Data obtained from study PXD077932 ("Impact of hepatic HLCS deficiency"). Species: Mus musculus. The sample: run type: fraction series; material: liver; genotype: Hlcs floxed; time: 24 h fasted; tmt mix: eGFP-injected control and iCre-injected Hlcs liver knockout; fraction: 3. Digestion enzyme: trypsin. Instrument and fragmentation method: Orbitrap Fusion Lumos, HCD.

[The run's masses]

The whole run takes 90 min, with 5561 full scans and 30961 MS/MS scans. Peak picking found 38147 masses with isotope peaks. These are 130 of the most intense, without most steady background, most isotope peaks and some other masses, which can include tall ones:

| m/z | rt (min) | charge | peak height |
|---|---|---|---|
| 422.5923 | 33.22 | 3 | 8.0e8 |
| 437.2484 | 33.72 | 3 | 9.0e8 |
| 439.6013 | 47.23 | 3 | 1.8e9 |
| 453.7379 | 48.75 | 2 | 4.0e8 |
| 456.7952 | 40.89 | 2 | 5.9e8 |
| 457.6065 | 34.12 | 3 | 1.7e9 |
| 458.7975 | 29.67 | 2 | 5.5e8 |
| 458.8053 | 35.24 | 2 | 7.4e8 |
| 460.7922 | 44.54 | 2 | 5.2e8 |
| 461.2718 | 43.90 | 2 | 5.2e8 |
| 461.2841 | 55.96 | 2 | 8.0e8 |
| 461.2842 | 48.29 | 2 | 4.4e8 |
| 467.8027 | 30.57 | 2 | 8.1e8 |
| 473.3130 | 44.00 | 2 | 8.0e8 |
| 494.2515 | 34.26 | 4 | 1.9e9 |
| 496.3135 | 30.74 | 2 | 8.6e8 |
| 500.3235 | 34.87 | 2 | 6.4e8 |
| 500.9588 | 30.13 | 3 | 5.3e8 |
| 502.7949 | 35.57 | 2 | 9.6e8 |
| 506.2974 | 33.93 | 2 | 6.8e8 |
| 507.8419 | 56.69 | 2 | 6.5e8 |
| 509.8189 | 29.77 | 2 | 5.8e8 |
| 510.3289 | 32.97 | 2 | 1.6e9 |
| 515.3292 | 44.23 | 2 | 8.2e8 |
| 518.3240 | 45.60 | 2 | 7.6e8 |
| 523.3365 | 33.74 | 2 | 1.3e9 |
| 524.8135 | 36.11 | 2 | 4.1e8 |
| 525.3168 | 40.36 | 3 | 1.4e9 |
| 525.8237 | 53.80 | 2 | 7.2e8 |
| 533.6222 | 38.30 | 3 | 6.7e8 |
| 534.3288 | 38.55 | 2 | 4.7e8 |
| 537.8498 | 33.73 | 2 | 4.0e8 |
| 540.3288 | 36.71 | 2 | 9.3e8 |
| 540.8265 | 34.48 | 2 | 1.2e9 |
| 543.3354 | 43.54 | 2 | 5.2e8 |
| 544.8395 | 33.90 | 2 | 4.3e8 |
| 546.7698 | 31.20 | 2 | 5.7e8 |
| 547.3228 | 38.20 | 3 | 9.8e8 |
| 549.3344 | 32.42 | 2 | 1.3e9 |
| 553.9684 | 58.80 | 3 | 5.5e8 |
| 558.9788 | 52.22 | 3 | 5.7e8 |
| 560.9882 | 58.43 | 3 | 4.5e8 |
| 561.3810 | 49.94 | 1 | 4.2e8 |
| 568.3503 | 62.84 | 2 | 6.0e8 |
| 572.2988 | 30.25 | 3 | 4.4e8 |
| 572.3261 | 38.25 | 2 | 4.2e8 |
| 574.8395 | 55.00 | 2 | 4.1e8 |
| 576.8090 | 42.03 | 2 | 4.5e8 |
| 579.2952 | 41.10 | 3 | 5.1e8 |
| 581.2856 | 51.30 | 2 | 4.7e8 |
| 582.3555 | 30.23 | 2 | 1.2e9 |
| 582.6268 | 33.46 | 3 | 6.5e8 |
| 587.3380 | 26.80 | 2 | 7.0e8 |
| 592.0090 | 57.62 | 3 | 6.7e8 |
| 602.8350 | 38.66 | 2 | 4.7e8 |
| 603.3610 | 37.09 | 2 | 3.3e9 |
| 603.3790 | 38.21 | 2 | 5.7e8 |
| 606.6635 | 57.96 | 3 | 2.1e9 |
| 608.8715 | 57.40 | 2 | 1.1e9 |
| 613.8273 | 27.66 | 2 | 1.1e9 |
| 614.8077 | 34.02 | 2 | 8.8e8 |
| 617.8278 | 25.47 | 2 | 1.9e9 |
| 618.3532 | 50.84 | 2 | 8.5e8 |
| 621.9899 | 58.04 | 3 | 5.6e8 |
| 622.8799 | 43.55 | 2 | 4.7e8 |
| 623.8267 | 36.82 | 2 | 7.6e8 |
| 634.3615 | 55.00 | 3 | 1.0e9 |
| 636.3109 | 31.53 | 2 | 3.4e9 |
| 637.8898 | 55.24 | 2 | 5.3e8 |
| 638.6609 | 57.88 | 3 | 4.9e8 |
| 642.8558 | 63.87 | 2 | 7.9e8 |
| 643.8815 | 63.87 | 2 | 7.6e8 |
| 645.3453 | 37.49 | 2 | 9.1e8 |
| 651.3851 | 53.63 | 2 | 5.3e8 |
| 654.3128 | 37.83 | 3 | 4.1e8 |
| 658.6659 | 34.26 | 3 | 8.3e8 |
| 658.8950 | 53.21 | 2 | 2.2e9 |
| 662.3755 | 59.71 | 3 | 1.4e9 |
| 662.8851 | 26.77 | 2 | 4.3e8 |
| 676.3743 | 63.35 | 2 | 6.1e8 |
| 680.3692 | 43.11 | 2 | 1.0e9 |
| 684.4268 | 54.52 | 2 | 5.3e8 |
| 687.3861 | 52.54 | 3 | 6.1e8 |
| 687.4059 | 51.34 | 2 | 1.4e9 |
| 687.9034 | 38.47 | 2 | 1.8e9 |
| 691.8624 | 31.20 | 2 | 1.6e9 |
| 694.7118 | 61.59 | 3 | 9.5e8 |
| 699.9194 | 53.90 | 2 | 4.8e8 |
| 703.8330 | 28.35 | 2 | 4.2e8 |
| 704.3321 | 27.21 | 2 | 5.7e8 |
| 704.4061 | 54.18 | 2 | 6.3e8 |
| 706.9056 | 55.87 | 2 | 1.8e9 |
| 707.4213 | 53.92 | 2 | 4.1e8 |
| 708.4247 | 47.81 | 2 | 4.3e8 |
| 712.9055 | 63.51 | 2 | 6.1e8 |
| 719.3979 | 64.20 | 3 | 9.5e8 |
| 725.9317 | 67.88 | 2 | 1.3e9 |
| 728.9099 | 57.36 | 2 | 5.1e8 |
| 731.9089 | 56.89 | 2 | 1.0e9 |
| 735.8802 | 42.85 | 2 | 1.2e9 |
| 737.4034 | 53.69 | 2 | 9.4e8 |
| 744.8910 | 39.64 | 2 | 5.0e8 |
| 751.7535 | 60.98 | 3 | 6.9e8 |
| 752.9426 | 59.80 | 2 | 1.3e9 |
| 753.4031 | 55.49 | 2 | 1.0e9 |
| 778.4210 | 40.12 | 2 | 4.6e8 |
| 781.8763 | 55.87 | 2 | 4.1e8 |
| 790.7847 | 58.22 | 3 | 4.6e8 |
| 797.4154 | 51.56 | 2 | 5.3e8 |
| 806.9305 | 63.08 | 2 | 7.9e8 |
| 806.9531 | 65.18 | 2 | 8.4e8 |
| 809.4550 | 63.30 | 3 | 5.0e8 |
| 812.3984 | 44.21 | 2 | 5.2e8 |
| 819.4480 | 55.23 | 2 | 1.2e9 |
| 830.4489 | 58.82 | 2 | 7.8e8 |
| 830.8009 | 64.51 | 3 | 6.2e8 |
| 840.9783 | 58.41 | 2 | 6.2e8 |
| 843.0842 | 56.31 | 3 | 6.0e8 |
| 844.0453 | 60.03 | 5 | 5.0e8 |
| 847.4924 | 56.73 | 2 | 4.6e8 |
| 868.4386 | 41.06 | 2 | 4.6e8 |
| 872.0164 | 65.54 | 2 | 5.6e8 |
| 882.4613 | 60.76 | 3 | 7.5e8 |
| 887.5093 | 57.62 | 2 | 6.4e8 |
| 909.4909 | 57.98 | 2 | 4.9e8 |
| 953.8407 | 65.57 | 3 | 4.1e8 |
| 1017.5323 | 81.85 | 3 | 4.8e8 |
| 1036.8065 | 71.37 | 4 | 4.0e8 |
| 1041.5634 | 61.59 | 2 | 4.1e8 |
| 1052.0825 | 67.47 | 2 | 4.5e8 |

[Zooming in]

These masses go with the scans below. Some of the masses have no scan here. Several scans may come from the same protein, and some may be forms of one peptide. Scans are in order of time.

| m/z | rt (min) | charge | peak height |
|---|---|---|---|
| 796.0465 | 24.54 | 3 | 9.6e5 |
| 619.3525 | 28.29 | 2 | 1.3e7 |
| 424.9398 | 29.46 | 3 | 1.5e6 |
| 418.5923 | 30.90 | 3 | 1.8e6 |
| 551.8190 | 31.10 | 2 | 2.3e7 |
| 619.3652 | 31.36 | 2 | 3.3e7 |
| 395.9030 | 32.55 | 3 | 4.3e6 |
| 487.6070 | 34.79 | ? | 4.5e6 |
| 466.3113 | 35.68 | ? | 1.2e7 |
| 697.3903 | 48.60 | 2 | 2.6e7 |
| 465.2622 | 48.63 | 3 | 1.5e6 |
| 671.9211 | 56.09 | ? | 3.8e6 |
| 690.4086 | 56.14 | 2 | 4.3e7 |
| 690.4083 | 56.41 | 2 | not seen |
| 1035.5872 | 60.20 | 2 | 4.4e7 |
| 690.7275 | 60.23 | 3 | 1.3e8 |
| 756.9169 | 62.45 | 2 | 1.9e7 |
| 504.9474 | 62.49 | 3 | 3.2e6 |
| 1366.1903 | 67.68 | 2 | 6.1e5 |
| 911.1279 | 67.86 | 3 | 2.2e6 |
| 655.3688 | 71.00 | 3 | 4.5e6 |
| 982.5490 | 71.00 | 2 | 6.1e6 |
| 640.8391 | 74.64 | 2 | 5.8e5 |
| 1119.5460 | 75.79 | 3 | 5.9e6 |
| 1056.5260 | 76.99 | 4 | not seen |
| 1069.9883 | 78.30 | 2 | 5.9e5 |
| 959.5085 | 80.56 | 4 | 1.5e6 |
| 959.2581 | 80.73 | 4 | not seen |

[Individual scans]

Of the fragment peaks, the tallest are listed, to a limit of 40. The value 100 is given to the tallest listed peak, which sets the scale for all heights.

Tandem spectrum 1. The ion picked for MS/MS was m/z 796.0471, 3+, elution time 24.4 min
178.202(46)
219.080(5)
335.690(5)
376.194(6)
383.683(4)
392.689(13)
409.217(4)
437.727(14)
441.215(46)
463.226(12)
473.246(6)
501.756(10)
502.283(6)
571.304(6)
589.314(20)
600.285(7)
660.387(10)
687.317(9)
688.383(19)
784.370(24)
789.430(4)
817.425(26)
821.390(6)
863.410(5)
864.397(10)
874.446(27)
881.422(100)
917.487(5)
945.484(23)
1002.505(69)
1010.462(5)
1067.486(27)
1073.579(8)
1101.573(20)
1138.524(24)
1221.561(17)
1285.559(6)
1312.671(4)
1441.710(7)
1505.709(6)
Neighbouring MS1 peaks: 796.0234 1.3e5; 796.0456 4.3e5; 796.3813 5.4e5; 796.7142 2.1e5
Matched peaks: 881.422 [y9+] | 1002.505 [b9+] | 441.215 [y9++] | 1067.486 [y11+] | 874.446 [b7+] | 817.425 [b6+] | 784.370 [y8+] | 1138.524 [y12+] | 945.484 [b8+] | 589.314 [b4+] | 1101.573 [b10+] | 688.383 [b5+] | 1221.561 [y13-CH4SO+] | 392.689 [y8++] | 463.226 [y5+] | 864.397 [y9-NH3+] | 660.387 [a5+] | 687.317 [y7+] | 1073.579 [a10+] | 600.285 [y6+] | 1441.710 [b14-CH4SO+] | 1285.559 [y13+] | 502.283 [b3+] | 571.304 [b4-H2O+] | 1505.709 [b14+] | 376.194 [y4+] | 219.080 [int(M[+15.9949]A)] | 1010.462 [y10+] | 863.410 [y9-H2O+] | 917.487 [a8+] | 789.430 [a6+] | 383.683 [y8-H2O++] | 1312.671 [b13-CH4SO+]
Proposed sequence: [+229.1629]-GSQSVEGAGVM[+15.9949]AGEPPSHSSGGR (99%)

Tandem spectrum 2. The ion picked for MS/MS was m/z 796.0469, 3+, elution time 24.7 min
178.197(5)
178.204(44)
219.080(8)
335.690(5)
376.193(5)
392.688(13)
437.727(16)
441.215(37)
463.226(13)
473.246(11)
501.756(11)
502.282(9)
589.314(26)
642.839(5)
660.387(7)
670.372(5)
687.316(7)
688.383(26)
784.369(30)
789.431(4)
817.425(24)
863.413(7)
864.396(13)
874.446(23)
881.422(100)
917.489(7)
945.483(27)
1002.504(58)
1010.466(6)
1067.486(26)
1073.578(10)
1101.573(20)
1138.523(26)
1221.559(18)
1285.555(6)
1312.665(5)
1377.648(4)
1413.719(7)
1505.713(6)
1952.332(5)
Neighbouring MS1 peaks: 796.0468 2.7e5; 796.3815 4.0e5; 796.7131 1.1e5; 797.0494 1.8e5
The same precursor as scan 1 and at about the same time. Shared peaks include that scan's y8+, y8++, y9+, y9++, y10+, y11+, y12+ and y13+.
Matched peaks: 881.422 [y9+] | 1002.504 [b9+] | 441.215 [y9++] | 784.369 [y8+] | 945.483 [b8+] | 1138.523 [y12+] | 589.314 [b4+] | 688.383 [b5+] | 1067.486 [y11+] | 817.425 [b6+] | 874.446 [b7+] | 1101.573 [b10+] | 1221.559 [y13-CH4SO+] | 392.688 [y8++] | 864.396 [y9-NH3+] | 463.226 [y5+] | 1073.578 [a10+] | 502.282 [b3+] | 219.080 [int(M[+15.9949]A)] | 687.316 [y7+] | 660.387 [a5+] | 917.489 [a8+] | 863.413 [y9-H2O+] | 1010.466 [y10+] | 1505.713 [b14+] | 1285.555 [y13+] | 376.193 [y4+] | 670.372 [b5-H2O+] | 1312.665 [b13-CH4SO+] | 789.431 [a6+] | 1377.648 [y15-CH4SO+]
Proposed sequence: [+229.1629]-GSQSVEGAGVM[+15.9949]AGEPPSHSSGGR (99%)

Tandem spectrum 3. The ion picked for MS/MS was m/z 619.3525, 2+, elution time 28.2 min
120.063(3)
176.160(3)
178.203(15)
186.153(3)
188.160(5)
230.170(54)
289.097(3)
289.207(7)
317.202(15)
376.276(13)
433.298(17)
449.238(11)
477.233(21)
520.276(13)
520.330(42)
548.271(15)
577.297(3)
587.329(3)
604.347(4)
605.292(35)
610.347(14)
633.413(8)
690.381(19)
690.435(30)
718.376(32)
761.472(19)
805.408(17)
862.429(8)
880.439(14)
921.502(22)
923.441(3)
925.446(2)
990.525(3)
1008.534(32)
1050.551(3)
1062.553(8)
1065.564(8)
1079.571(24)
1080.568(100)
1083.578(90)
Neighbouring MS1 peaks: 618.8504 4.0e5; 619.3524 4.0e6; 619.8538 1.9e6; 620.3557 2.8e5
Matched peaks: 230.170 [intact tag] | 520.330 [y3+] | 605.292 [b4+] | 718.376 [b5+] | 690.435 [y5+] | 921.502 [y7+] | 477.233 [b2+] | 690.381 [a5+] | 761.472 [y6+] | 805.408 [b6+] | 433.298 [y2+] | 317.202 [b1+] | 548.271 [b3+] | 610.347 [parent-H2O++] | 520.276 [a3+] | 376.276 [y1+] | 449.238 [a2+] | 633.413 [y4+] | 862.429 [b7+] | 289.207 [a1+] | 577.297 [a4+] | 289.097 [int(C[+57.0215]AG)]
Proposed sequence: [+229.1629]-SC[+57.0215]AGISGK[+229.1629] (99%)

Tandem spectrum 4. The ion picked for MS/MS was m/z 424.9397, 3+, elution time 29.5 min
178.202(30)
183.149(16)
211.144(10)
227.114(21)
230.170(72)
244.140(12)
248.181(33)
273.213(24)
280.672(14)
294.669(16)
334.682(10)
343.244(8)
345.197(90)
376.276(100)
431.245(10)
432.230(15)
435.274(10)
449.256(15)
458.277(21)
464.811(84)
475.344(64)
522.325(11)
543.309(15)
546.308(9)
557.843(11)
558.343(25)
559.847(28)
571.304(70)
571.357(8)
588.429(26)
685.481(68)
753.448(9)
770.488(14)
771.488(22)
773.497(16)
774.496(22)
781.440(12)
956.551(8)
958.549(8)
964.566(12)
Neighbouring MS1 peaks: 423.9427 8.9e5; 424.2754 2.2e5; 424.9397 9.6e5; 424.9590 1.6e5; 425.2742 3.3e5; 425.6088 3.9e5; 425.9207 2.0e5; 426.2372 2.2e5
Matched peaks: 376.276 [y1+] | 345.197 [b1+] | 464.811 [y6++] | 230.170 [intact tag] | 571.304 [b3-NH3+] | 685.481 [y4+] | 475.344 [y2+] | 588.429 [y3+] | 183.149 [int(PL-CO)] | 294.669 [b3++] | 432.230 [b2+] | 781.440 [b5-NH3+] | 244.140 [int(SR)] | 211.144 [int(PL)] | 334.682 [b4-NH3++] | 343.244 [y4++]
Proposed sequence: [+229.1629]-N[+0.9840]SRPLVK[+229.1629] (99%)

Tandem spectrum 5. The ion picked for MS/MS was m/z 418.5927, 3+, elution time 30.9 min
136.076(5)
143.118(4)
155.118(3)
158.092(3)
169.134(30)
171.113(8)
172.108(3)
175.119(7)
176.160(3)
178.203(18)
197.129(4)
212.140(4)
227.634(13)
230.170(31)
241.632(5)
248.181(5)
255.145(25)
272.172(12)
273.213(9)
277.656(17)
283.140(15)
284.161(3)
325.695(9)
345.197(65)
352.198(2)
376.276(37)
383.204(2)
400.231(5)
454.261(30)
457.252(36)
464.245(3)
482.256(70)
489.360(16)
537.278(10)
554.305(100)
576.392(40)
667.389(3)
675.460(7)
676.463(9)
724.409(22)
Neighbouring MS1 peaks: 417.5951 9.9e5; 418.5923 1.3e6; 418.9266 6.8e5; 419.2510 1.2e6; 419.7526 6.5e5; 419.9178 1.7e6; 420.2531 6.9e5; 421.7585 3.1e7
Matched peaks: 482.256 [b2+] | 345.197 [b1+] | 576.392 [y3+] | 376.276 [y1+] | 230.170 [intact tag] | 454.261 [a2+] | 489.360 [y2+] | 675.460 [y4+] | 241.632 [b2++] | 464.245 [b2-H2O+] | 284.161 [int(PVS)]
Proposed sequence: [+229.1629]-DHPVSLK[+229.1629] (99%)

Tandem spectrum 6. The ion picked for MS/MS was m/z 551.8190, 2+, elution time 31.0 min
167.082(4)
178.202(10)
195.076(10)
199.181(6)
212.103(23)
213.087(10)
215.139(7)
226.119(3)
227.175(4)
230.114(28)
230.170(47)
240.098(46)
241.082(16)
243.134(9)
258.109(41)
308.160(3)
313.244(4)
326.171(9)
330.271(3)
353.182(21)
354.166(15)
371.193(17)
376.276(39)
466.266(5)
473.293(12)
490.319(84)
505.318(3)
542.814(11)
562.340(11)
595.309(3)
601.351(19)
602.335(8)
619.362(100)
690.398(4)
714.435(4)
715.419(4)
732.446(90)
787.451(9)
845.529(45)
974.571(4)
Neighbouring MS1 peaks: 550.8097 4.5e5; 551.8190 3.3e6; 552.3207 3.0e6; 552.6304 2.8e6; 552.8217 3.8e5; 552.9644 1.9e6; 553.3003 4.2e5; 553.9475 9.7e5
Matched peaks: 619.362 [y3+] | 732.446 [y4+] | 490.319 [y2+] | 230.170 [intact tag] | 240.098 [b2-H2O+] | 845.529 [y5+] | 258.109 [b2+] | 376.276 [y1+] | 230.114 [a2+] | 353.182 [b3-H2O+] | 601.351 [y3-H2O+] | 371.193 [b3+] | 241.082 [b2-NH3+] | 354.166 [b3-NH3+] | 473.293 [y2-NH3+] | 542.814 [parent-H2O++] | 243.134 [int(EI)] | 602.335 [y3-NH3+] | 215.139 [int(EI-CO)] | 199.181 [int(IL-CO)] | 466.266 [b4-H2O+] | 974.571 [y6+] | 715.419 [y4-NH3+] | 714.435 [y4-H2O+] | 227.175 [int(IL)] | 595.309 [b5-H2O+]
Proposed sequence: QEILENK[+229.1629] (99%)

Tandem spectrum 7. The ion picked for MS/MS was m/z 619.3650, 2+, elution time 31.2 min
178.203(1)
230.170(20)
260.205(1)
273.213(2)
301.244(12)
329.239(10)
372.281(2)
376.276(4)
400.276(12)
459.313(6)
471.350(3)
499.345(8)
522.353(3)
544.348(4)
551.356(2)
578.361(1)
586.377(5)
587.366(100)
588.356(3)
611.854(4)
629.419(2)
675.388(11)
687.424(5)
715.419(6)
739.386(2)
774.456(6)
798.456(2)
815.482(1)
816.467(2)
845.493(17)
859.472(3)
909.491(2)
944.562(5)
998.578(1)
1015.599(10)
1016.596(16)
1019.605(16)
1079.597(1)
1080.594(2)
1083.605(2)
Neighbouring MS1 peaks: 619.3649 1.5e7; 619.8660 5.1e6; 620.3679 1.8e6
Matched peaks: 587.366 [parent-CH4SO++] | 230.170 [intact tag] | 845.493 [y6-CH4SO+] | 400.276 [b2+] | 301.244 [a1+] | 675.388 [y4-CH4SO+] | 329.239 [b1+] | 499.345 [b3+] | 774.456 [y5-CH4SO+] | 715.419 [b5+] | 459.313 [y2-CH4SO+] | 687.424 [a5+] | 586.377 [b4+] | 376.276 [y1+] | 588.356 [y3-CH4SO+] | 471.350 [a3+] | 909.491 [y6+] | 798.456 [b6-CH4SO+] | 372.281 [a2+] | 739.386 [y4+]
Proposed sequence: [+229.1629]-VAVSEM[+15.9949]K[+229.1629] (99%)

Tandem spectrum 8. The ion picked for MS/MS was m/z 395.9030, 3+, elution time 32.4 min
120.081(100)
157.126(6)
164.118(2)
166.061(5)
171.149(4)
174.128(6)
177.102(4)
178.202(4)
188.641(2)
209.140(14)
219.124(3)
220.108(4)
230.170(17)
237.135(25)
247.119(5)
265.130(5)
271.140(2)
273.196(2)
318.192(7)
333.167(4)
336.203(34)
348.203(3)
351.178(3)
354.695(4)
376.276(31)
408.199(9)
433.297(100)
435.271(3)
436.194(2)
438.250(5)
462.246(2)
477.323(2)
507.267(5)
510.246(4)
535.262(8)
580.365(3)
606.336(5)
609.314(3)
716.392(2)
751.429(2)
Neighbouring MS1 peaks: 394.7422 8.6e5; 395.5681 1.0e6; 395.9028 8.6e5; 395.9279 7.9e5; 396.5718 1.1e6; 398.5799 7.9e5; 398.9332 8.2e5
Matched peaks: 120.081 [imm. F] | 433.297 [y2+] | 336.203 [b3+] | 376.276 [y1+] | 237.135 [int(VH)] | 230.170 [intact tag] | 209.140 [int(VH-CO)] | 408.199 [int(HVNG)] | 318.192 [b3-H2O+] | 606.336 [b6+] | 171.149 [a2+] | 435.271 [b4+] | 580.365 [y3+] | 351.178 [int(HVN)] | 188.641 [y1++] | 271.140 [int(VNG)] | 751.429 [y5+]
Proposed sequence: VVHVNGFGK[+229.1629] (75%) / VHVVNGFGK[+229.1629] (20%)
The order of two neighbouring residues is in doubt.

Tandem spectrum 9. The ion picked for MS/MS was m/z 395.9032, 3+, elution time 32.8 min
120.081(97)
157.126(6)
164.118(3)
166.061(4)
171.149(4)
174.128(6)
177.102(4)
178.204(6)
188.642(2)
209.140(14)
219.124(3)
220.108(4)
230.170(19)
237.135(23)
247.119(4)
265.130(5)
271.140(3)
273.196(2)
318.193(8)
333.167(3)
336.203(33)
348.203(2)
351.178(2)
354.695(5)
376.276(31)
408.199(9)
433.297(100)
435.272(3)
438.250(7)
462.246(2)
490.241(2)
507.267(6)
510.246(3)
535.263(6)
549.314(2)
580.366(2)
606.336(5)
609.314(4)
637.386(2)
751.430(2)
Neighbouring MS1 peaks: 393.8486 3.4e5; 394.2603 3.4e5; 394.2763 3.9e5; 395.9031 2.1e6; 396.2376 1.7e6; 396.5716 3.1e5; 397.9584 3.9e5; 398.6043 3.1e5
Matched peaks: 433.297 [y2+] | 120.081 [imm. F] | 336.203 [b3+] | 376.276 [y1+] | 237.135 [int(VH)] | 230.170 [intact tag] | 209.140 [int(VH-CO)] | 408.199 [int(HVNG)] | 318.193 [b3-H2O+] | 606.336 [b6+] | 171.149 [a2+] | 435.272 [b4+] | 271.140 [int(VNG)] | 188.642 [y1++] | 351.178 [int(HVN)] | 580.366 [y3+] | 637.386 [y4+] | 751.430 [y5+] | 549.314 [b5+]
Proposed sequence: VVHVNGFGK[+229.1629] (75%) / VHVVNGFGK[+229.1629] (20%)
The order of two neighbouring residues is in doubt.

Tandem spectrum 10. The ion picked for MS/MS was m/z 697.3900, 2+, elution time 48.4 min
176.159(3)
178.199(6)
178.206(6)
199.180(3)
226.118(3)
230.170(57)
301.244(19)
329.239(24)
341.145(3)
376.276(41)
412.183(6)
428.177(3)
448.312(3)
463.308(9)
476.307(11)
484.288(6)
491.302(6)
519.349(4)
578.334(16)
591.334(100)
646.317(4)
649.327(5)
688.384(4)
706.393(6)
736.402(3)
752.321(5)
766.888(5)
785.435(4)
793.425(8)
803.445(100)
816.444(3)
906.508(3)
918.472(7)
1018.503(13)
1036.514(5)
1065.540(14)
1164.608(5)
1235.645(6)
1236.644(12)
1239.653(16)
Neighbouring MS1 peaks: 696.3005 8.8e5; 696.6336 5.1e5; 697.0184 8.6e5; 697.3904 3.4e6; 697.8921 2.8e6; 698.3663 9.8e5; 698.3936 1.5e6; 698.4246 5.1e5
Matched peaks: 591.334 [b3+] | 803.445 [y5+] | 230.170 [intact tag] | 376.276 [y1+] | 329.239 [b1+] | 301.244 [a1+] | 578.334 [y3+] | 1065.540 [y7+] | 1018.503 [b7+] | 476.307 [b2+] | 918.472 [y6+] | 706.393 [y4+] | 491.302 [y2+] | 688.384 [b4+] | 785.435 [y5-H2O+] | 428.177 [int(DPQS)] | 816.444 [b5+] | 341.145 [int(DPQ)] | 226.118 [int(PQ)] | 448.312 [a2+]
Proposed sequence: [+229.1629]-VFDPQSDK[+229.1629] (99%)

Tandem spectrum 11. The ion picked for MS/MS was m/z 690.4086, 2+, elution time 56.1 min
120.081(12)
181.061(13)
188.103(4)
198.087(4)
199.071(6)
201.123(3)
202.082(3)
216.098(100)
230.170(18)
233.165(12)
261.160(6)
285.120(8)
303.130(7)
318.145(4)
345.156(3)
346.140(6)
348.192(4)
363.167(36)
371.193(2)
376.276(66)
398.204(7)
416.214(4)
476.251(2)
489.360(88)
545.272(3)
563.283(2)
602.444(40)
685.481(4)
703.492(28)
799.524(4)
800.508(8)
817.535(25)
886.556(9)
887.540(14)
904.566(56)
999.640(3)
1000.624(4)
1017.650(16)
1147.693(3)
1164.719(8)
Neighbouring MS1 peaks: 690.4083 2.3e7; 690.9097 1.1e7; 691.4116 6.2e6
Matched peaks: 216.098 [b2+] | 489.360 [y2+] | 376.276 [y1+] | 904.566 [y6+] | 602.444 [y3+] | 363.167 [b3+] | 703.492 [y4+] | 817.535 [y5+] | 230.170 [intact tag] | 1017.650 [y7+] | 887.540 [y6-NH3+] | 120.081 [imm. F] | 233.165 [int(FL-CO)] | 886.556 [y6-H2O+] | 800.508 [y5-NH3+] | 1164.719 [y8+] | 285.120 [int(SNT-H2O)] | 303.130 [int(SNT)] | 261.160 [int(FL)] | 199.071 [b2-NH3+] | 346.140 [b3-NH3+] | 1000.624 [y7-NH3+] | 799.524 [y5-H2O+] | 685.481 [y4-H2O+] | 416.214 [int(LSNT)] | 198.087 [b2-H2O+] | 348.192 [int(FLS)] | 188.103 [a2+] | 999.640 [y7-H2O+] | 202.082 [int(SN)] | 545.272 [b5-H2O+] | 345.156 [b3-H2O+] | 1147.693 [y8-NH3+] | 201.123 [int(LS)] | 476.251 [b4+] | 563.283 [b5+]
Proposed sequence: SQFLSNTIIK[+229.1629] (99%)

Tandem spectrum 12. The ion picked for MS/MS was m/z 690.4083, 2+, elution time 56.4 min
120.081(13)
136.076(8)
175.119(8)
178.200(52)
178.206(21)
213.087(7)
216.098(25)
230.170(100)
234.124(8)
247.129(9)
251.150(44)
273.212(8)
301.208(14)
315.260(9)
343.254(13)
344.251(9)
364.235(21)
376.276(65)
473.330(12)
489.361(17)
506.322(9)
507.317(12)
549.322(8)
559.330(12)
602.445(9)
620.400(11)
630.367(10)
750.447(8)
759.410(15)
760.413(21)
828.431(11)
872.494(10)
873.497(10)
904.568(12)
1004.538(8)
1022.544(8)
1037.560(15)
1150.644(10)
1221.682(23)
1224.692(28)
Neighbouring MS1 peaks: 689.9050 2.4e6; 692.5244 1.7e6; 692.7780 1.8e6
Matched peaks: 230.170 [intact tag] | 376.276 [y1+] | 760.413 [b5+ isotope] | 759.410 [b5+] | 343.254 [b1+] | 507.317 [y2+] | 559.330 [b3+] | 620.400 [y3+] | 873.497 [b6+ isotope] | 630.367 [b4+] | 872.494 [b6+] | 315.260 [a1+]
Proposed sequence: [+229.1629]-LSEAELMK[+229.1629] via the M+1 peak (90%)

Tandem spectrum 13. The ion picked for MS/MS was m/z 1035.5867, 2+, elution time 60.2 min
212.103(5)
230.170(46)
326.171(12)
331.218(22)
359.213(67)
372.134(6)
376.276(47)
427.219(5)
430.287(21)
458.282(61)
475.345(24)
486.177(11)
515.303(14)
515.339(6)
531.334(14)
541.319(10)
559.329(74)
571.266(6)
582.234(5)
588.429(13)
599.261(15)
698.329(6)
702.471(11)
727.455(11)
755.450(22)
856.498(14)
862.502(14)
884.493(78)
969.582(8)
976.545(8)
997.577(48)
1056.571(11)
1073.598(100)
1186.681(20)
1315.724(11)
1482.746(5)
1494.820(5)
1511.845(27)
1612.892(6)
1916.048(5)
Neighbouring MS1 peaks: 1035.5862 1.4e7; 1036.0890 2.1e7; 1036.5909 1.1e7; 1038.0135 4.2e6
Matched peaks: 1073.598 [y7+] | 884.493 [b6+] | 559.329 [b3+] | 359.213 [b1+] | 458.282 [b2+] | 997.577 [b7+] | 376.276 [y1+] | 230.170 [intact tag] | 1511.845 [y11+] | 475.345 [y2+] | 755.450 [b5+] | 331.218 [a1+] | 430.287 [a2+] | 1186.681 [y8+] | 599.261 [int(PNC[+57.0215]NL)] | 856.498 [a6+] | 531.334 [a3+] | 862.502 [y5+] | 588.429 [y3+] | 326.171 [int(PVE)] | 727.455 [a5+] | 1315.724 [y9+] | 1056.571 [y7-NH3+] | 702.471 [y4+] | 486.177 [int(PNC[+57.0215]N)] | 541.319 [b3-H2O+] | 969.582 [a7+] | 976.545 [y6+] | 1612.892 [y12+] | 372.134 [int(PNC[+57.0215])] | 698.329 [int(PNC[+57.0215]NLV)] | 1482.746 [b11+] | 1494.820 [y11-NH3+] | 212.103 [int(PN)] | 427.219 [int(TPVE)]
Proposed sequence: [+229.1629]-EVTPVELPNC[+57.0215]NLVK[+229.1629] (99%)

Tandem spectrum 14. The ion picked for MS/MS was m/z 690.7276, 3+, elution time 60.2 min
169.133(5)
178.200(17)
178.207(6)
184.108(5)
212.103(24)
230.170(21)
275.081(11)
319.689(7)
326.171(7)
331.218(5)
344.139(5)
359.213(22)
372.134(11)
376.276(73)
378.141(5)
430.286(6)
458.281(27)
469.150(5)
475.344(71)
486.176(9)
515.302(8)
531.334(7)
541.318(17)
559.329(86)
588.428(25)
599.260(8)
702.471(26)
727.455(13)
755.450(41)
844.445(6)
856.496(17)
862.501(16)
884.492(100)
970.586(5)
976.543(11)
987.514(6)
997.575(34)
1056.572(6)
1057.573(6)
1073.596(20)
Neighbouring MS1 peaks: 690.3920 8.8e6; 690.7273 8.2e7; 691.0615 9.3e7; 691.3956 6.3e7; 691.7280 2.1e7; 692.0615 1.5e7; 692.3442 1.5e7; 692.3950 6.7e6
Same neutral mass as scan 13, in a different charge state and at about the same time. Shared peaks include scan 13's b7+, y1+, y2+, y3+, y4+, y5+, y6+ and y7+.
Matched peaks: 884.492 [b6+] | 559.329 [b3+] | 376.276 [y1+] | 475.344 [y2+] | 755.450 [b5+] | 997.575 [b7+] | 458.281 [b2+] | 702.471 [y4+] | 588.428 [y3+] | 212.103 [int(PN)] | 359.213 [b1+] | 230.170 [intact tag] | 1073.596 [y7+] | 541.318 [b3-H2O+] | 856.496 [a6+] | 862.501 [y5+] | 727.455 [a5+] | 372.134 [int(PNC[+57.0215])] | 976.543 [y6+] | 275.081 [int(NC[+57.0215])] | 486.176 [int(PNC[+57.0215]N)] | 599.260 [int(PNC[+57.0215]NL)] | 326.171 [int(PVE)] | 531.334 [a3+] | 430.286 [a2+] | 1057.573 [y7-NH3+ isotope] | 1056.572 [y7-NH3+] | 331.218 [a1+] | 184.108 [int(PN-CO)]
Proposed sequence: [+229.1629]-EVTPVELPNC[+57.0215]NLVK[+229.1629] (99%)

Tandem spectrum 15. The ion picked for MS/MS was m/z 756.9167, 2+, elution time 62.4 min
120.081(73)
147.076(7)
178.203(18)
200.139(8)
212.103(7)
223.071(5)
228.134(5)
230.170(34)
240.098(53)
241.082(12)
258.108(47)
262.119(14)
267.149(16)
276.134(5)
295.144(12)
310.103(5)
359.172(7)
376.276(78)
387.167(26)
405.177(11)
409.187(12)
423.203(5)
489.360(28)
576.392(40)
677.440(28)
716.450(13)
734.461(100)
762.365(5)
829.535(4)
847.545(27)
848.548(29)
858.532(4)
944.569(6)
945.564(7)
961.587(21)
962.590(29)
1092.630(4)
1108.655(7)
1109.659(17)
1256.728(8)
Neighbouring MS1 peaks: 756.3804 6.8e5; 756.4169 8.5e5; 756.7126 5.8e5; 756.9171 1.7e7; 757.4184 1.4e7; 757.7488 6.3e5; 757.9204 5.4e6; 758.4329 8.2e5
Matched peaks: 734.461 [y5+] | 376.276 [y1+] | 120.081 [imm. F] | 240.098 [b2-H2O+] | 258.108 [b2+] | 576.392 [y3+] | 230.170 [intact tag] | 489.360 [y2+] | 677.440 [y4+] | 847.545 [y6+] | 387.167 [b3-H2O+] | 961.587 [y7+] | 267.149 [int(FF-CO)] | 262.119 [int(FN)] | 716.450 [y5-H2O+] | 241.082 [b2-NH3+] | 409.187 [int(FFN)] | 295.144 [int(FF)] | 405.177 [b3+] | 200.139 [int(NL-CO)] | 1108.655 [y8+] | 944.569 [y7-NH3+] | 228.134 [int(NL)] | 276.134 [int(QF)] | 423.203 [int(QFF)] | 829.535 [y6-H2O+]
Proposed sequence: EQFFNLGTSIK[+229.1629] (99%)

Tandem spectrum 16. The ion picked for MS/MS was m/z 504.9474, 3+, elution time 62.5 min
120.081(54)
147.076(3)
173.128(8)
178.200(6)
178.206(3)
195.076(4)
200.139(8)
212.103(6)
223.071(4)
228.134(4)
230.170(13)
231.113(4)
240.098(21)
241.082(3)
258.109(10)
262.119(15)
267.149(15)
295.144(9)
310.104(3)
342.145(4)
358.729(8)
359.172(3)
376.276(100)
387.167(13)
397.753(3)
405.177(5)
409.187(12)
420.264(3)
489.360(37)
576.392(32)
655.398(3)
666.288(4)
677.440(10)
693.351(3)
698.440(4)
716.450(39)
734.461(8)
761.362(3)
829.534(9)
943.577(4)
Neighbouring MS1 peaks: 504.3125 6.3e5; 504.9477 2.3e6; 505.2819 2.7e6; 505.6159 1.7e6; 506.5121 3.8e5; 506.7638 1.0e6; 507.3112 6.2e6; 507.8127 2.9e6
Same neutral mass as scan 15, in a different charge state and at about the same time. The peaks in common include scan 15's b2+, b3+, y1+, y2+, y3+, y4+ and y5+.
Matched peaks: 376.276 [y1+] | 120.081 [imm. F] | 716.450 [y5-H2O+] | 489.360 [y2+] | 576.392 [y3+] | 240.098 [b2-H2O+] | 262.119 [int(FN)] | 267.149 [int(FF-CO)] | 230.170 [intact tag] | 387.167 [b3-H2O+] | 409.187 [int(FFN)] | 258.109 [b2+] | 677.440 [y4+] | 295.144 [int(FF)] | 829.534 [y6-H2O+] | 734.461 [y5+] | 358.729 [y5-H2O++] | 200.139 [int(NL-CO)] | 405.177 [b3+] | 228.134 [int(NL)] | 943.577 [y7-H2O+] | 666.288 [b5+] | 761.362 [b6-H2O+] | 241.082 [b2-NH3+]
Proposed sequence: EQFFNLGTSIK[+229.1629] (99%)

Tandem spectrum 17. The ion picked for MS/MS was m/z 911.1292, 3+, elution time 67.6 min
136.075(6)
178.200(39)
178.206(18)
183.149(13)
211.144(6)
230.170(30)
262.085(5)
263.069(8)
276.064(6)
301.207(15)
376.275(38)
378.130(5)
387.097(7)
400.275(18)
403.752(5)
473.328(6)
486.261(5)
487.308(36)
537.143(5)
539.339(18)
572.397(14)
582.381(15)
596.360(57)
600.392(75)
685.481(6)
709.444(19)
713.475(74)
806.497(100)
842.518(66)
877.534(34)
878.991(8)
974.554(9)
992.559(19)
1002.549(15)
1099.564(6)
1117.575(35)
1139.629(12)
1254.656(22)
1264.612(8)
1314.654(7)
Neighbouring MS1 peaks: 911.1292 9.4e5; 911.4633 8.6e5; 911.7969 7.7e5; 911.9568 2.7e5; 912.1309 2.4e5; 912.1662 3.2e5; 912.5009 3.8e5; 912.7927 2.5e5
Matched peaks: 806.497 [y5+] | 600.392 [b4+] | 713.475 [b5+] | 842.518 [b6+] | 596.360 [y3+] | 376.275 [y1+] | 487.308 [b3+] | 1117.575 [b8+] | 877.534 [y6+] | 230.170 [intact tag] | 1254.656 [y9+] | 992.559 [y7+] | 709.444 [y4+] | 539.339 [y2+] | 400.275 [b2+] | 582.381 [b4-H2O+] | 301.207 [b1+] | 1002.549 [b7+] | 572.397 [a4+] | 183.149 [int(PL-CO)] | 1139.629 [y8+] | 974.554 [y7-H2O+] | 263.069 [int(DM[+15.9949])] | 1264.612 [b9+] | 1314.654 [b10-CH4SO+] | 276.064 [int(C[+57.0215]D)] | 211.144 [int(PL)] | 685.481 [a5+] | 136.075 [imm. Y] | 1099.564 [b8-H2O+] | 378.130 [int(DFD)] | 262.085 [int(M[+15.9949]N)] | 537.143 [int(C[+57.0215]DM[+15.9949]N)] | 403.752 [y5++]
Proposed sequence: [+229.1629]-AVSIIEC[+57.0215]DM[+15.9949]NVDFDAPLGYK[+229.1629] (99%)

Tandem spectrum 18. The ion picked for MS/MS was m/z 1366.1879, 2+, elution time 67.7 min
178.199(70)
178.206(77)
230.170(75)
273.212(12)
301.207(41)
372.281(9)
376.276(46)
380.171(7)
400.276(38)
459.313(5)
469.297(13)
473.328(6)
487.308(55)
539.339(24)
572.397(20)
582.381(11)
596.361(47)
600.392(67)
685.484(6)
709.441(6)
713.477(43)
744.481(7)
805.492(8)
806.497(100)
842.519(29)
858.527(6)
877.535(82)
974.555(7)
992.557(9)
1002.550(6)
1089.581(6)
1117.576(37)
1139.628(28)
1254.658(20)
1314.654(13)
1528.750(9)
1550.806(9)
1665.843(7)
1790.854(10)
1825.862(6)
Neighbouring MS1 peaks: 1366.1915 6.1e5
The same neutral mass as scan 17, at another charge and at about the same time. Recurring here: that scan's y2+, y3+, y4+, y5+, y6+, y7+, y8+ and y9+.
Matched peaks: 806.497 [y5+] | 877.535 [y6+] | 230.170 [intact tag] | 600.392 [b4+] | 487.308 [b3+] | 596.361 [y3+] | 376.276 [y1+] | 713.477 [b5+] | 301.207 [b1+] | 400.276 [b2+] | 1117.576 [b8+] | 842.519 [b6+] | 1139.628 [y8+] | 539.339 [y2+] | 572.397 [a4+] | 1254.658 [y9+] | 469.297 [b3-H2O+] | 1314.654 [b10-CH4SO+] | 273.212 [a1+] | 582.381 [b4-H2O+] | 1790.854 [b14-CH4SO+] | 372.281 [a2+] | 992.557 [y7+] | 1550.806 [y12-CH4SO+] | 1528.750 [b12-CH4SO+] | 1665.843 [y13-CH4SO+] | 974.555 [y7-H2O+] | 685.484 [a5+] | 1825.862 [y14-CH4SO+] | 709.441 [y4+] | 1002.550 [b7+] | 1089.581 [a8+] | 459.313 [a3+]
Proposed sequence: [+229.1629]-AVSIIEC[+57.0215]DM[+15.9949]NVDFDAPLGYK[+229.1629] (99%)

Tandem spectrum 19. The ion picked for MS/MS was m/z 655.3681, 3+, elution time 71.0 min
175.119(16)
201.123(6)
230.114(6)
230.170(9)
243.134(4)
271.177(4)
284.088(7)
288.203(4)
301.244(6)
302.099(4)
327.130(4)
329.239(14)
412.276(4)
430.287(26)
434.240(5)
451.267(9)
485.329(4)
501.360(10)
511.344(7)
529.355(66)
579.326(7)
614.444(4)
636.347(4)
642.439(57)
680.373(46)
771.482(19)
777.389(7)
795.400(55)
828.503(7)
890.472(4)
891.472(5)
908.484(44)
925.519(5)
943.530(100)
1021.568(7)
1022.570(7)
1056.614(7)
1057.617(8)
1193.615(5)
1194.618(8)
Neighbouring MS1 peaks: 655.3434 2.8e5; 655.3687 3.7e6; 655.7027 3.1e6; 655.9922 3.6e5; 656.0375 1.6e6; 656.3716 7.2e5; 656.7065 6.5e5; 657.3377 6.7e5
Matched peaks: 943.530 [b7+] | 529.355 [b3+] | 642.439 [b4+] | 795.400 [y6+] | 680.373 [y5+] | 908.484 [y7+] | 430.287 [b2+] | 771.482 [b5+] | 175.119 [y1+] | 329.239 [b1+] | 501.360 [a3+] | 451.267 [y3+] | 230.170 [intact tag] | 1057.617 [b8+ isotope] | 1022.570 [y8+ isotope] | 284.088 [int(EGD-H2O)] | 511.344 [b3-H2O+] | 579.326 [y4+] | 828.503 [b6+] | 1056.614 [b8+] | 1021.568 [y8+] | 777.389 [y6-H2O+] | 230.114 [int(TQ)] | 201.123 [int(TV)] | 301.244 [a1+] | 925.519 [b7-H2O+] | 1193.615 [y10+] | 434.240 [y3-NH3+] | 288.203 [y2+] | 243.134 [int(LE)] | 890.472 [y7-H2O+] | 302.099 [int(EGD)] | 614.444 [a4+] | 412.276 [b2-H2O+] | 271.177 [y2-NH3+]
Proposed sequence: [+229.1629]-VTVLEGDILDTQYLR (99%)

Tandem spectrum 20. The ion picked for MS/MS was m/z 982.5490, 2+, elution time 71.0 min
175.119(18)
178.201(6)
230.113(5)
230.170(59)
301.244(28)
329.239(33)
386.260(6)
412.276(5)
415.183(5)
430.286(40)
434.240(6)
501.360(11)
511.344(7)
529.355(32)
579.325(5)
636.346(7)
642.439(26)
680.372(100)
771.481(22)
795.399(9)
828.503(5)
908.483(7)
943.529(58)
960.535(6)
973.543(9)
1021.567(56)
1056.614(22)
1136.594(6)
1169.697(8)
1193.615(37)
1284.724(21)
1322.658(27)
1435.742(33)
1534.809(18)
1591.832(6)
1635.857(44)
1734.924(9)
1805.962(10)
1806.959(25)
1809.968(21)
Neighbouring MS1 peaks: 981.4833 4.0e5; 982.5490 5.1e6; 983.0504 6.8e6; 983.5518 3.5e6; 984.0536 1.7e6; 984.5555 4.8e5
The same neutral mass as scan 19, in a different charge state and at about the same time. Recurring here: scan 19's b8+, y1+, y4+, y5+, y6+, y7+, y8+ and y10+.
Matched peaks: 680.372 [y5+] | 230.170 [intact tag] | 943.529 [b7+] | 1021.567 [y8+] | 1635.857 [y14+] | 430.286 [b2+] | 1193.615 [y10+] | 1435.742 [y12+] | 329.239 [b1+] | 529.355 [b3+] | 301.244 [a1+] | 1322.658 [y11+] | 642.439 [b4+] | 771.481 [b5+] | 1056.614 [b8+] | 1284.724 [b10+] | 175.119 [y1+] | 1534.809 [y13+] | 501.360 [a3+] | 973.543 [parent-H2O++] | 795.399 [y6+] | 1169.697 [b9+] | 511.344 [b3-H2O+] | 908.483 [y7+] | 1136.594 [y9+] | 434.240 [y3-NH3+] | 828.503 [b6+] | 415.183 [int(LEGD)] | 579.325 [y4+] | 230.113 [int(TQ)] | 412.276 [b2-H2O+]
Proposed sequence: [+229.1629]-VTVLEGDILDTQYLR (99%)

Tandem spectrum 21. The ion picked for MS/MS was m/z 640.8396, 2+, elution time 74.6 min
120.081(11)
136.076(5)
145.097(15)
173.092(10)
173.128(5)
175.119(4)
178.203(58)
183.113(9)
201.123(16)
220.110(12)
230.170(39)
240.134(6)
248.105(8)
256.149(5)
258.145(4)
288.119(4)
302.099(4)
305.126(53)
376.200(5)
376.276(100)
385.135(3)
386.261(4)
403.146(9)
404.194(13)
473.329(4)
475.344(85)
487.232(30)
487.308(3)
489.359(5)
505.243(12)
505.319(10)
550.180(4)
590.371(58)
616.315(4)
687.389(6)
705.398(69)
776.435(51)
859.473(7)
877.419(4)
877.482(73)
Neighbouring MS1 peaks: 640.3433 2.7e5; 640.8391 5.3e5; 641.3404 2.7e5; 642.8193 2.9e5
Matched peaks: none
Proposed sequence: unidentified

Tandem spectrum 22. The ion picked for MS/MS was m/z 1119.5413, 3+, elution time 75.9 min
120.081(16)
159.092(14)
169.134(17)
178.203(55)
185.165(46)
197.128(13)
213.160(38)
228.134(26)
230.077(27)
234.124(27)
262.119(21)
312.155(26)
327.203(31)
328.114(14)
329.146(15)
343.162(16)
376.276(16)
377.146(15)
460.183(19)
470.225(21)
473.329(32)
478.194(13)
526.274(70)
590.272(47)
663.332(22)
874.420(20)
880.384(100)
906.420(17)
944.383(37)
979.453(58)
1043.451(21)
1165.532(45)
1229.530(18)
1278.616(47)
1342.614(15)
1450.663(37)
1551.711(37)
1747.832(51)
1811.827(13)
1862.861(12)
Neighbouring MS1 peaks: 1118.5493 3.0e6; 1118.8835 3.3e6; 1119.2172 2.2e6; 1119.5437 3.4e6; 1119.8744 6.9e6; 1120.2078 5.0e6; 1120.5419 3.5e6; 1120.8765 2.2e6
Matched peaks: 880.384 [y8-CH4SO+] | 526.274 [y5-CH4SO+] | 979.453 [y9-CH4SO+] | 1747.832 [y16-CH4SO+] | 590.272 [y5+] | 1278.616 [y11-CH4SO+] | 185.165 [a2+] | 1165.532 [y10-CH4SO+] | 213.160 [b2+] | 1551.711 [y14-CH4SO+] | 1450.663 [y13-CH4SO+] | 944.383 [y8+] | 327.203 [b3+] | 312.155 [int(VDP)] | 663.332 [y6-CH4SO+] | 470.225 [int(PVTGD)] | 1043.451 [y9+] | 874.420 [y16-CH4SO++] | 1229.530 [y10+] | 906.420 [y16++] | 120.081 [imm. F] | 343.162 [int(DNI)] | 377.146 [int(NFD)] | 1342.614 [y11+] | 329.146 [int(VDN)] | 159.092 [imm. W] | 478.194 [int(NFDT)] | 1811.827 [y16+] | 1862.861 [y17-CH4SO+]
Proposed sequence: VLNFDTLVDNISVDPVTGDLWVGC[+57.0215]HPNGM[+15.9949]R (85%)

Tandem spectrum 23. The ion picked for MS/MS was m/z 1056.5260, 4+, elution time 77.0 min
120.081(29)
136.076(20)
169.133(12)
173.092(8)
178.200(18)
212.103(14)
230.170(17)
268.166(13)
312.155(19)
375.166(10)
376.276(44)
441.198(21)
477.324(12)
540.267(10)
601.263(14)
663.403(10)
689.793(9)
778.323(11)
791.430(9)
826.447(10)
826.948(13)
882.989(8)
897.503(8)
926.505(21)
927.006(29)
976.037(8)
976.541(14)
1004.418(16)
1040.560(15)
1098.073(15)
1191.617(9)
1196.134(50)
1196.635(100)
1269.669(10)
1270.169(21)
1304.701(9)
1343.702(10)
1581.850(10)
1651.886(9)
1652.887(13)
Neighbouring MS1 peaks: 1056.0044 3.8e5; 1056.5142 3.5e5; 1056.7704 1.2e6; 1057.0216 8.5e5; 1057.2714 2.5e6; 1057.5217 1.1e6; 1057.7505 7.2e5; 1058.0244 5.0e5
Matched peaks: 1196.635 [y19++ isotope] | 1196.134 [y19++] | 376.276 [y1+] | 927.006 [y14++ isotope] | 120.081 [imm. F] | 441.198 [int(PVDE)] | 1270.169 [y20++ isotope] | 926.505 [y14++] | 136.076 [imm. Y] | 312.155 [int(PVD)] | 230.170 [intact tag] | 1004.418 [b9+] | 1040.560 [y16++] | 1098.073 [y17++] | 976.541 [y15++ isotope] | 601.263 [b6-NH3+] | 268.166 [b3-H2O+] | 1652.887 [y12+ isotope] | 826.948 [y12++ isotope] | 778.323 [b7+] | 826.447 [y12++] | 1269.669 [y20++] | 540.267 [int(PVDEV)] | 1651.886 [y12+] | 1304.701 [y9+] | 1191.617 [y8+] | 976.037 [y15++] | 173.092 [b2+] | 882.989 [y13++]
Proposed sequence: ATIANM[+15.9949]C[+57.0215]PEYGATAAFFPVDEVSIAYLLQTGREEDK[+229.1629] (90%)

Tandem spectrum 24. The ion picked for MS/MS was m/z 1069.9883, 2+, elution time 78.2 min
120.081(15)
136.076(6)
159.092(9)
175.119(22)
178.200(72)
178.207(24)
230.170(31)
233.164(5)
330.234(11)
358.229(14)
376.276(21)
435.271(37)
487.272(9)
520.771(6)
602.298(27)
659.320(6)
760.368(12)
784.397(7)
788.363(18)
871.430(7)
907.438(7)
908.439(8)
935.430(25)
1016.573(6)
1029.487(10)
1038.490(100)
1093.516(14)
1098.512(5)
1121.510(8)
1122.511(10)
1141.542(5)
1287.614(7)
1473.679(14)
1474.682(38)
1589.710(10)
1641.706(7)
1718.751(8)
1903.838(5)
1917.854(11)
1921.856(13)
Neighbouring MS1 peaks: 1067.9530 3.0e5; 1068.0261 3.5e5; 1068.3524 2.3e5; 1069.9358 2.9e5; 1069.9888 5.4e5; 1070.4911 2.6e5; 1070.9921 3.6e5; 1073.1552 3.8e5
Matched peaks: 435.271 [y3+] | 230.170 [intact tag] | 602.298 [b3+] | 935.430 [b6+] | 175.119 [y1+] | 788.363 [b5+] | 120.081 [imm. F] | 358.229 [b1+] | 1473.679 [y12-CH4SO+] | 1093.516 [a7+] | 760.368 [a5+] | 330.234 [a1+] | 1122.511 [b7+ isotope] | 487.272 [b2+] | 159.092 [imm. W] | 908.439 [a6+ isotope] | 1121.510 [b7+] | 784.397 [y6+] | 1287.614 [y10-CH4SO+] | 907.438 [a6+] | 871.430 [y7+] | 659.320 [b4+]
Proposed sequence: [+229.1629]-QEDGEFWM[+15.9949]SFSDFLR (99%)

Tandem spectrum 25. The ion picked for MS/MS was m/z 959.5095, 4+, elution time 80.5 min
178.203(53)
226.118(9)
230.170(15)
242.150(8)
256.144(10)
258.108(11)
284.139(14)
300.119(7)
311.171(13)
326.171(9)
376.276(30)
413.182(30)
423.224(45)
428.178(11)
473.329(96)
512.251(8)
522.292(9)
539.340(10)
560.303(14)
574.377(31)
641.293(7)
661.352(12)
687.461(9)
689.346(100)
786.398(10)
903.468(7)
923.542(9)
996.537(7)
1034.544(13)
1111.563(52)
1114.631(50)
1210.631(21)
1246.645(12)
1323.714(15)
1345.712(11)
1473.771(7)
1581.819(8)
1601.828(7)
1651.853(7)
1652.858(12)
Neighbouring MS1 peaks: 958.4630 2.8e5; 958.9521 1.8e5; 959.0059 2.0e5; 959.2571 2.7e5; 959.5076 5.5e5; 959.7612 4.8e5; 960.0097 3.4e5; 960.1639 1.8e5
Matched peaks: 689.346 [b4+] | 473.329 [y2+] | 1111.563 [b8+] | 1114.631 [y8+] | 423.224 [int(PPLD)] | 574.377 [y3+] | 376.276 [y1+] | 413.182 [int(WEP)] | 1210.631 [b9+] | 230.170 [intact tag] | 1323.714 [b10+] | 284.139 [int(PW)] | 560.303 [b3+] | 1034.544 [y17-NH3++] | 661.352 [a4+] | 1246.645 [y21-H2O++] | 1652.858 [b13+ isotope] | 428.178 [int(PSDQ)] | 258.108 [int(QE)] | 786.398 [b5+] | 256.144 [int(PW-CO)] | 326.171 [int(PLD)] | 687.461 [y4+] | 522.292 [int(PPLDV)] | 512.251 [int(PWEV)] | 242.150 [int(LQ)] | 1651.853 [b13+] | 996.537 [b7+] | 300.119 [int(PSD)] | 641.293 [int(PWEVE)]
Proposed sequence: [+229.1629]-SGWEPPLDVLQEAPWEVEGLASVPSDQLTPK[+229.1629] via the M+2 peak (90%)

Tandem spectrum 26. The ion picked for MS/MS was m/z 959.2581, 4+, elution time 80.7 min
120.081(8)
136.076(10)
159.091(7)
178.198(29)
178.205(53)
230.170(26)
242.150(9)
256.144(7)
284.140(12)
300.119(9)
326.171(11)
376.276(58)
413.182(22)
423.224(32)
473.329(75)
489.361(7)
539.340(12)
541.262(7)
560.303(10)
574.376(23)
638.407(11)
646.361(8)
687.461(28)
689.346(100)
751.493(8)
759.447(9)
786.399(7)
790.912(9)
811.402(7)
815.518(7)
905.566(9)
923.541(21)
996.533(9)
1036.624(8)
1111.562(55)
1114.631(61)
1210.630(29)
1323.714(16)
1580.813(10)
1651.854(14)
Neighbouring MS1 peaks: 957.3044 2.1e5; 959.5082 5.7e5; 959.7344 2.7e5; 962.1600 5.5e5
Matched peaks: 689.346 [b4+] | 473.329 [y2+] | 1114.631 [y8+] | 376.276 [y1+] | 1111.562 [b8+] | 423.224 [int(PPLD)] | 1210.630 [b9+] | 687.461 [y4+] | 230.170 [intact tag] | 574.376 [y3+] | 413.182 [int(WEP)] | 1323.714 [b10+] | 1651.854 [b13+] | 284.140 [int(PW)] | 326.171 [int(PLD)] | 560.303 [b3+] | 1580.813 [b12+] | 242.150 [int(LQ)] | 300.119 [int(PSD)] | 996.533 [b7+] | 786.399 [b5+] | 541.262 [int(PSDQL)] | 159.091 [imm. W] | 256.144 [int(PW-CO)] | 815.518 [y5+]
Proposed sequence: [+229.1629]-SGWEPPLDVLQEAPWEVEGLASVPSDQLTPK[+229.1629] via the M+1 peak (99%)

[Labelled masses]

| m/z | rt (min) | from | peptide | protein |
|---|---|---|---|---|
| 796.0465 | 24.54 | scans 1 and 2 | [+229.1629]-GSQSVEGAGVM[+15.9949]AGEPPSHSSGGR | Washc2 |
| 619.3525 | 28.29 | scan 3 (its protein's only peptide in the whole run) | [+229.1629]-SC[+57.0215]AGISGK[+229.1629] | Kdelr2 (or a close relative) (rests on one peptide) |
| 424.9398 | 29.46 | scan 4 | [+229.1629]-N[+0.9840]SRPLVK[+229.1629] | Ufd1 |
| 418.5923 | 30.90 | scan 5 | [+229.1629]-DHPVSLK[+229.1629] | Washc2 |
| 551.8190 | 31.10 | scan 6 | QEILENK[+229.1629] | Samm50 |
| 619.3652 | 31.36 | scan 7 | [+229.1629]-VAVSEM[+15.9949]K[+229.1629] | Aco1 |
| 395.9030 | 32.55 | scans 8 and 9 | VVHVNGFGK[+229.1629] (uncertain) | Dld, if the peptide is right |
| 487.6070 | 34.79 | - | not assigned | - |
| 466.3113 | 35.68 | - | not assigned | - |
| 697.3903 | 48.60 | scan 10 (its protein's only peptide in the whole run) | [+229.1629]-VFDPQSDK[+229.1629] | Arpc3 (rests on one peptide) |
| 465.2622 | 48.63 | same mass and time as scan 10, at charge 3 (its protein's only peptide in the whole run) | [+229.1629]-VFDPQSDK[+229.1629] | Arpc3 (rests on one peptide) |
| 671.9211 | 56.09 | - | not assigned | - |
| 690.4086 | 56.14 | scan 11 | SQFLSNTIIK[+229.1629] | Hsd3b3 |
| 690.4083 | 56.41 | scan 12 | [+229.1629]-LSEAELMK[+229.1629] via the M+1 peak | - |
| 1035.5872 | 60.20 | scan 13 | [+229.1629]-EVTPVELPNC[+57.0215]NLVK[+229.1629] | Pon1 |
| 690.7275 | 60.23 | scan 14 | [+229.1629]-EVTPVELPNC[+57.0215]NLVK[+229.1629] | Pon1 |
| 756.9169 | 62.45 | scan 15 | EQFFNLGTSIK[+229.1629] | Hsd3b3 |
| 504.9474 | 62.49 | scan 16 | EQFFNLGTSIK[+229.1629] | Hsd3b3 |
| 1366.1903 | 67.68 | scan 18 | [+229.1629]-AVSIIEC[+57.0215]DM[+15.9949]NVDFDAPLGYK[+229.1629] | Ufd1 |
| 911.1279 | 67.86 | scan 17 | [+229.1629]-AVSIIEC[+57.0215]DM[+15.9949]NVDFDAPLGYK[+229.1629] | Ufd1 |
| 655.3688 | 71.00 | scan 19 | [+229.1629]-VTVLEGDILDTQYLR | Hsd3b3 (or a close relative) |
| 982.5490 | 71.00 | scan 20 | [+229.1629]-VTVLEGDILDTQYLR | Hsd3b3 (or a close relative) |
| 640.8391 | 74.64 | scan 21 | not assigned | - |
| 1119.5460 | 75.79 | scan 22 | VLNFDTLVDNISVDPVTGDLWVGC[+57.0215]HPNGM[+15.9949]R | Pon1 |
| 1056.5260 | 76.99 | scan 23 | ATIANM[+15.9949]C[+57.0215]PEYGATAAFFPVDEVSIAYLLQTGREEDK[+229.1629] | Aco1 |
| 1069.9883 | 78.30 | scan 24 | [+229.1629]-QEDGEFWM[+15.9949]SFSDFLR | Capn2 |
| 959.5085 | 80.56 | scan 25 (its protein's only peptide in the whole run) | [+229.1629]-SGWEPPLDVLQEAPWEVEGLASVPSDQLTPK[+229.1629] via the M+2 peak | Eps8l2 (rests on one peptide) |
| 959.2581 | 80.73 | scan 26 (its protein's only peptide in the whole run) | [+229.1629]-SGWEPPLDVLQEAPWEVEGLASVPSDQLTPK[+229.1629] via the M+1 peak | Eps8l2 (rests on one peptide) |

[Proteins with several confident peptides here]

- Scans 1, 2 and 5: 2 peptides of WASH complex subunit 2 (Washc2, Q6PGL7). These scans cover residues 903-909 and 1136-1158 of its 1334 residues.
- Scans 4, 17 and 18: 2 peptides of Ubiquitin recognition factor in ER-associated degradation protein 1 (Ufd1, P70362). These scans cover residues 179-198 and 273-279 of its 307 residues.
- Scans 7 and 23: 2 peptides of Cytoplasmic aconitate hydratase (Aco1, P28271). These scans cover residues 294-329 and 380-386 of its 889 residues.
- Scans 11, 15, 16, 19 and 20: 3 peptides of 3 beta-hydroxysteroid dehydrogenase/Delta 5-->4-isomerase type 3 (Hsd3b3, P26150). These scans cover residues 45-70 and 195-204 of its 373 residues. 1 of the peptides could also come from a close relative.
- Scans 13, 14 and 22: 2 peptides of Serum paraoxonase/arylesterase 1 (Pon1, P52430). These scans cover residues 33-46 and 261-290 of its 355 residues.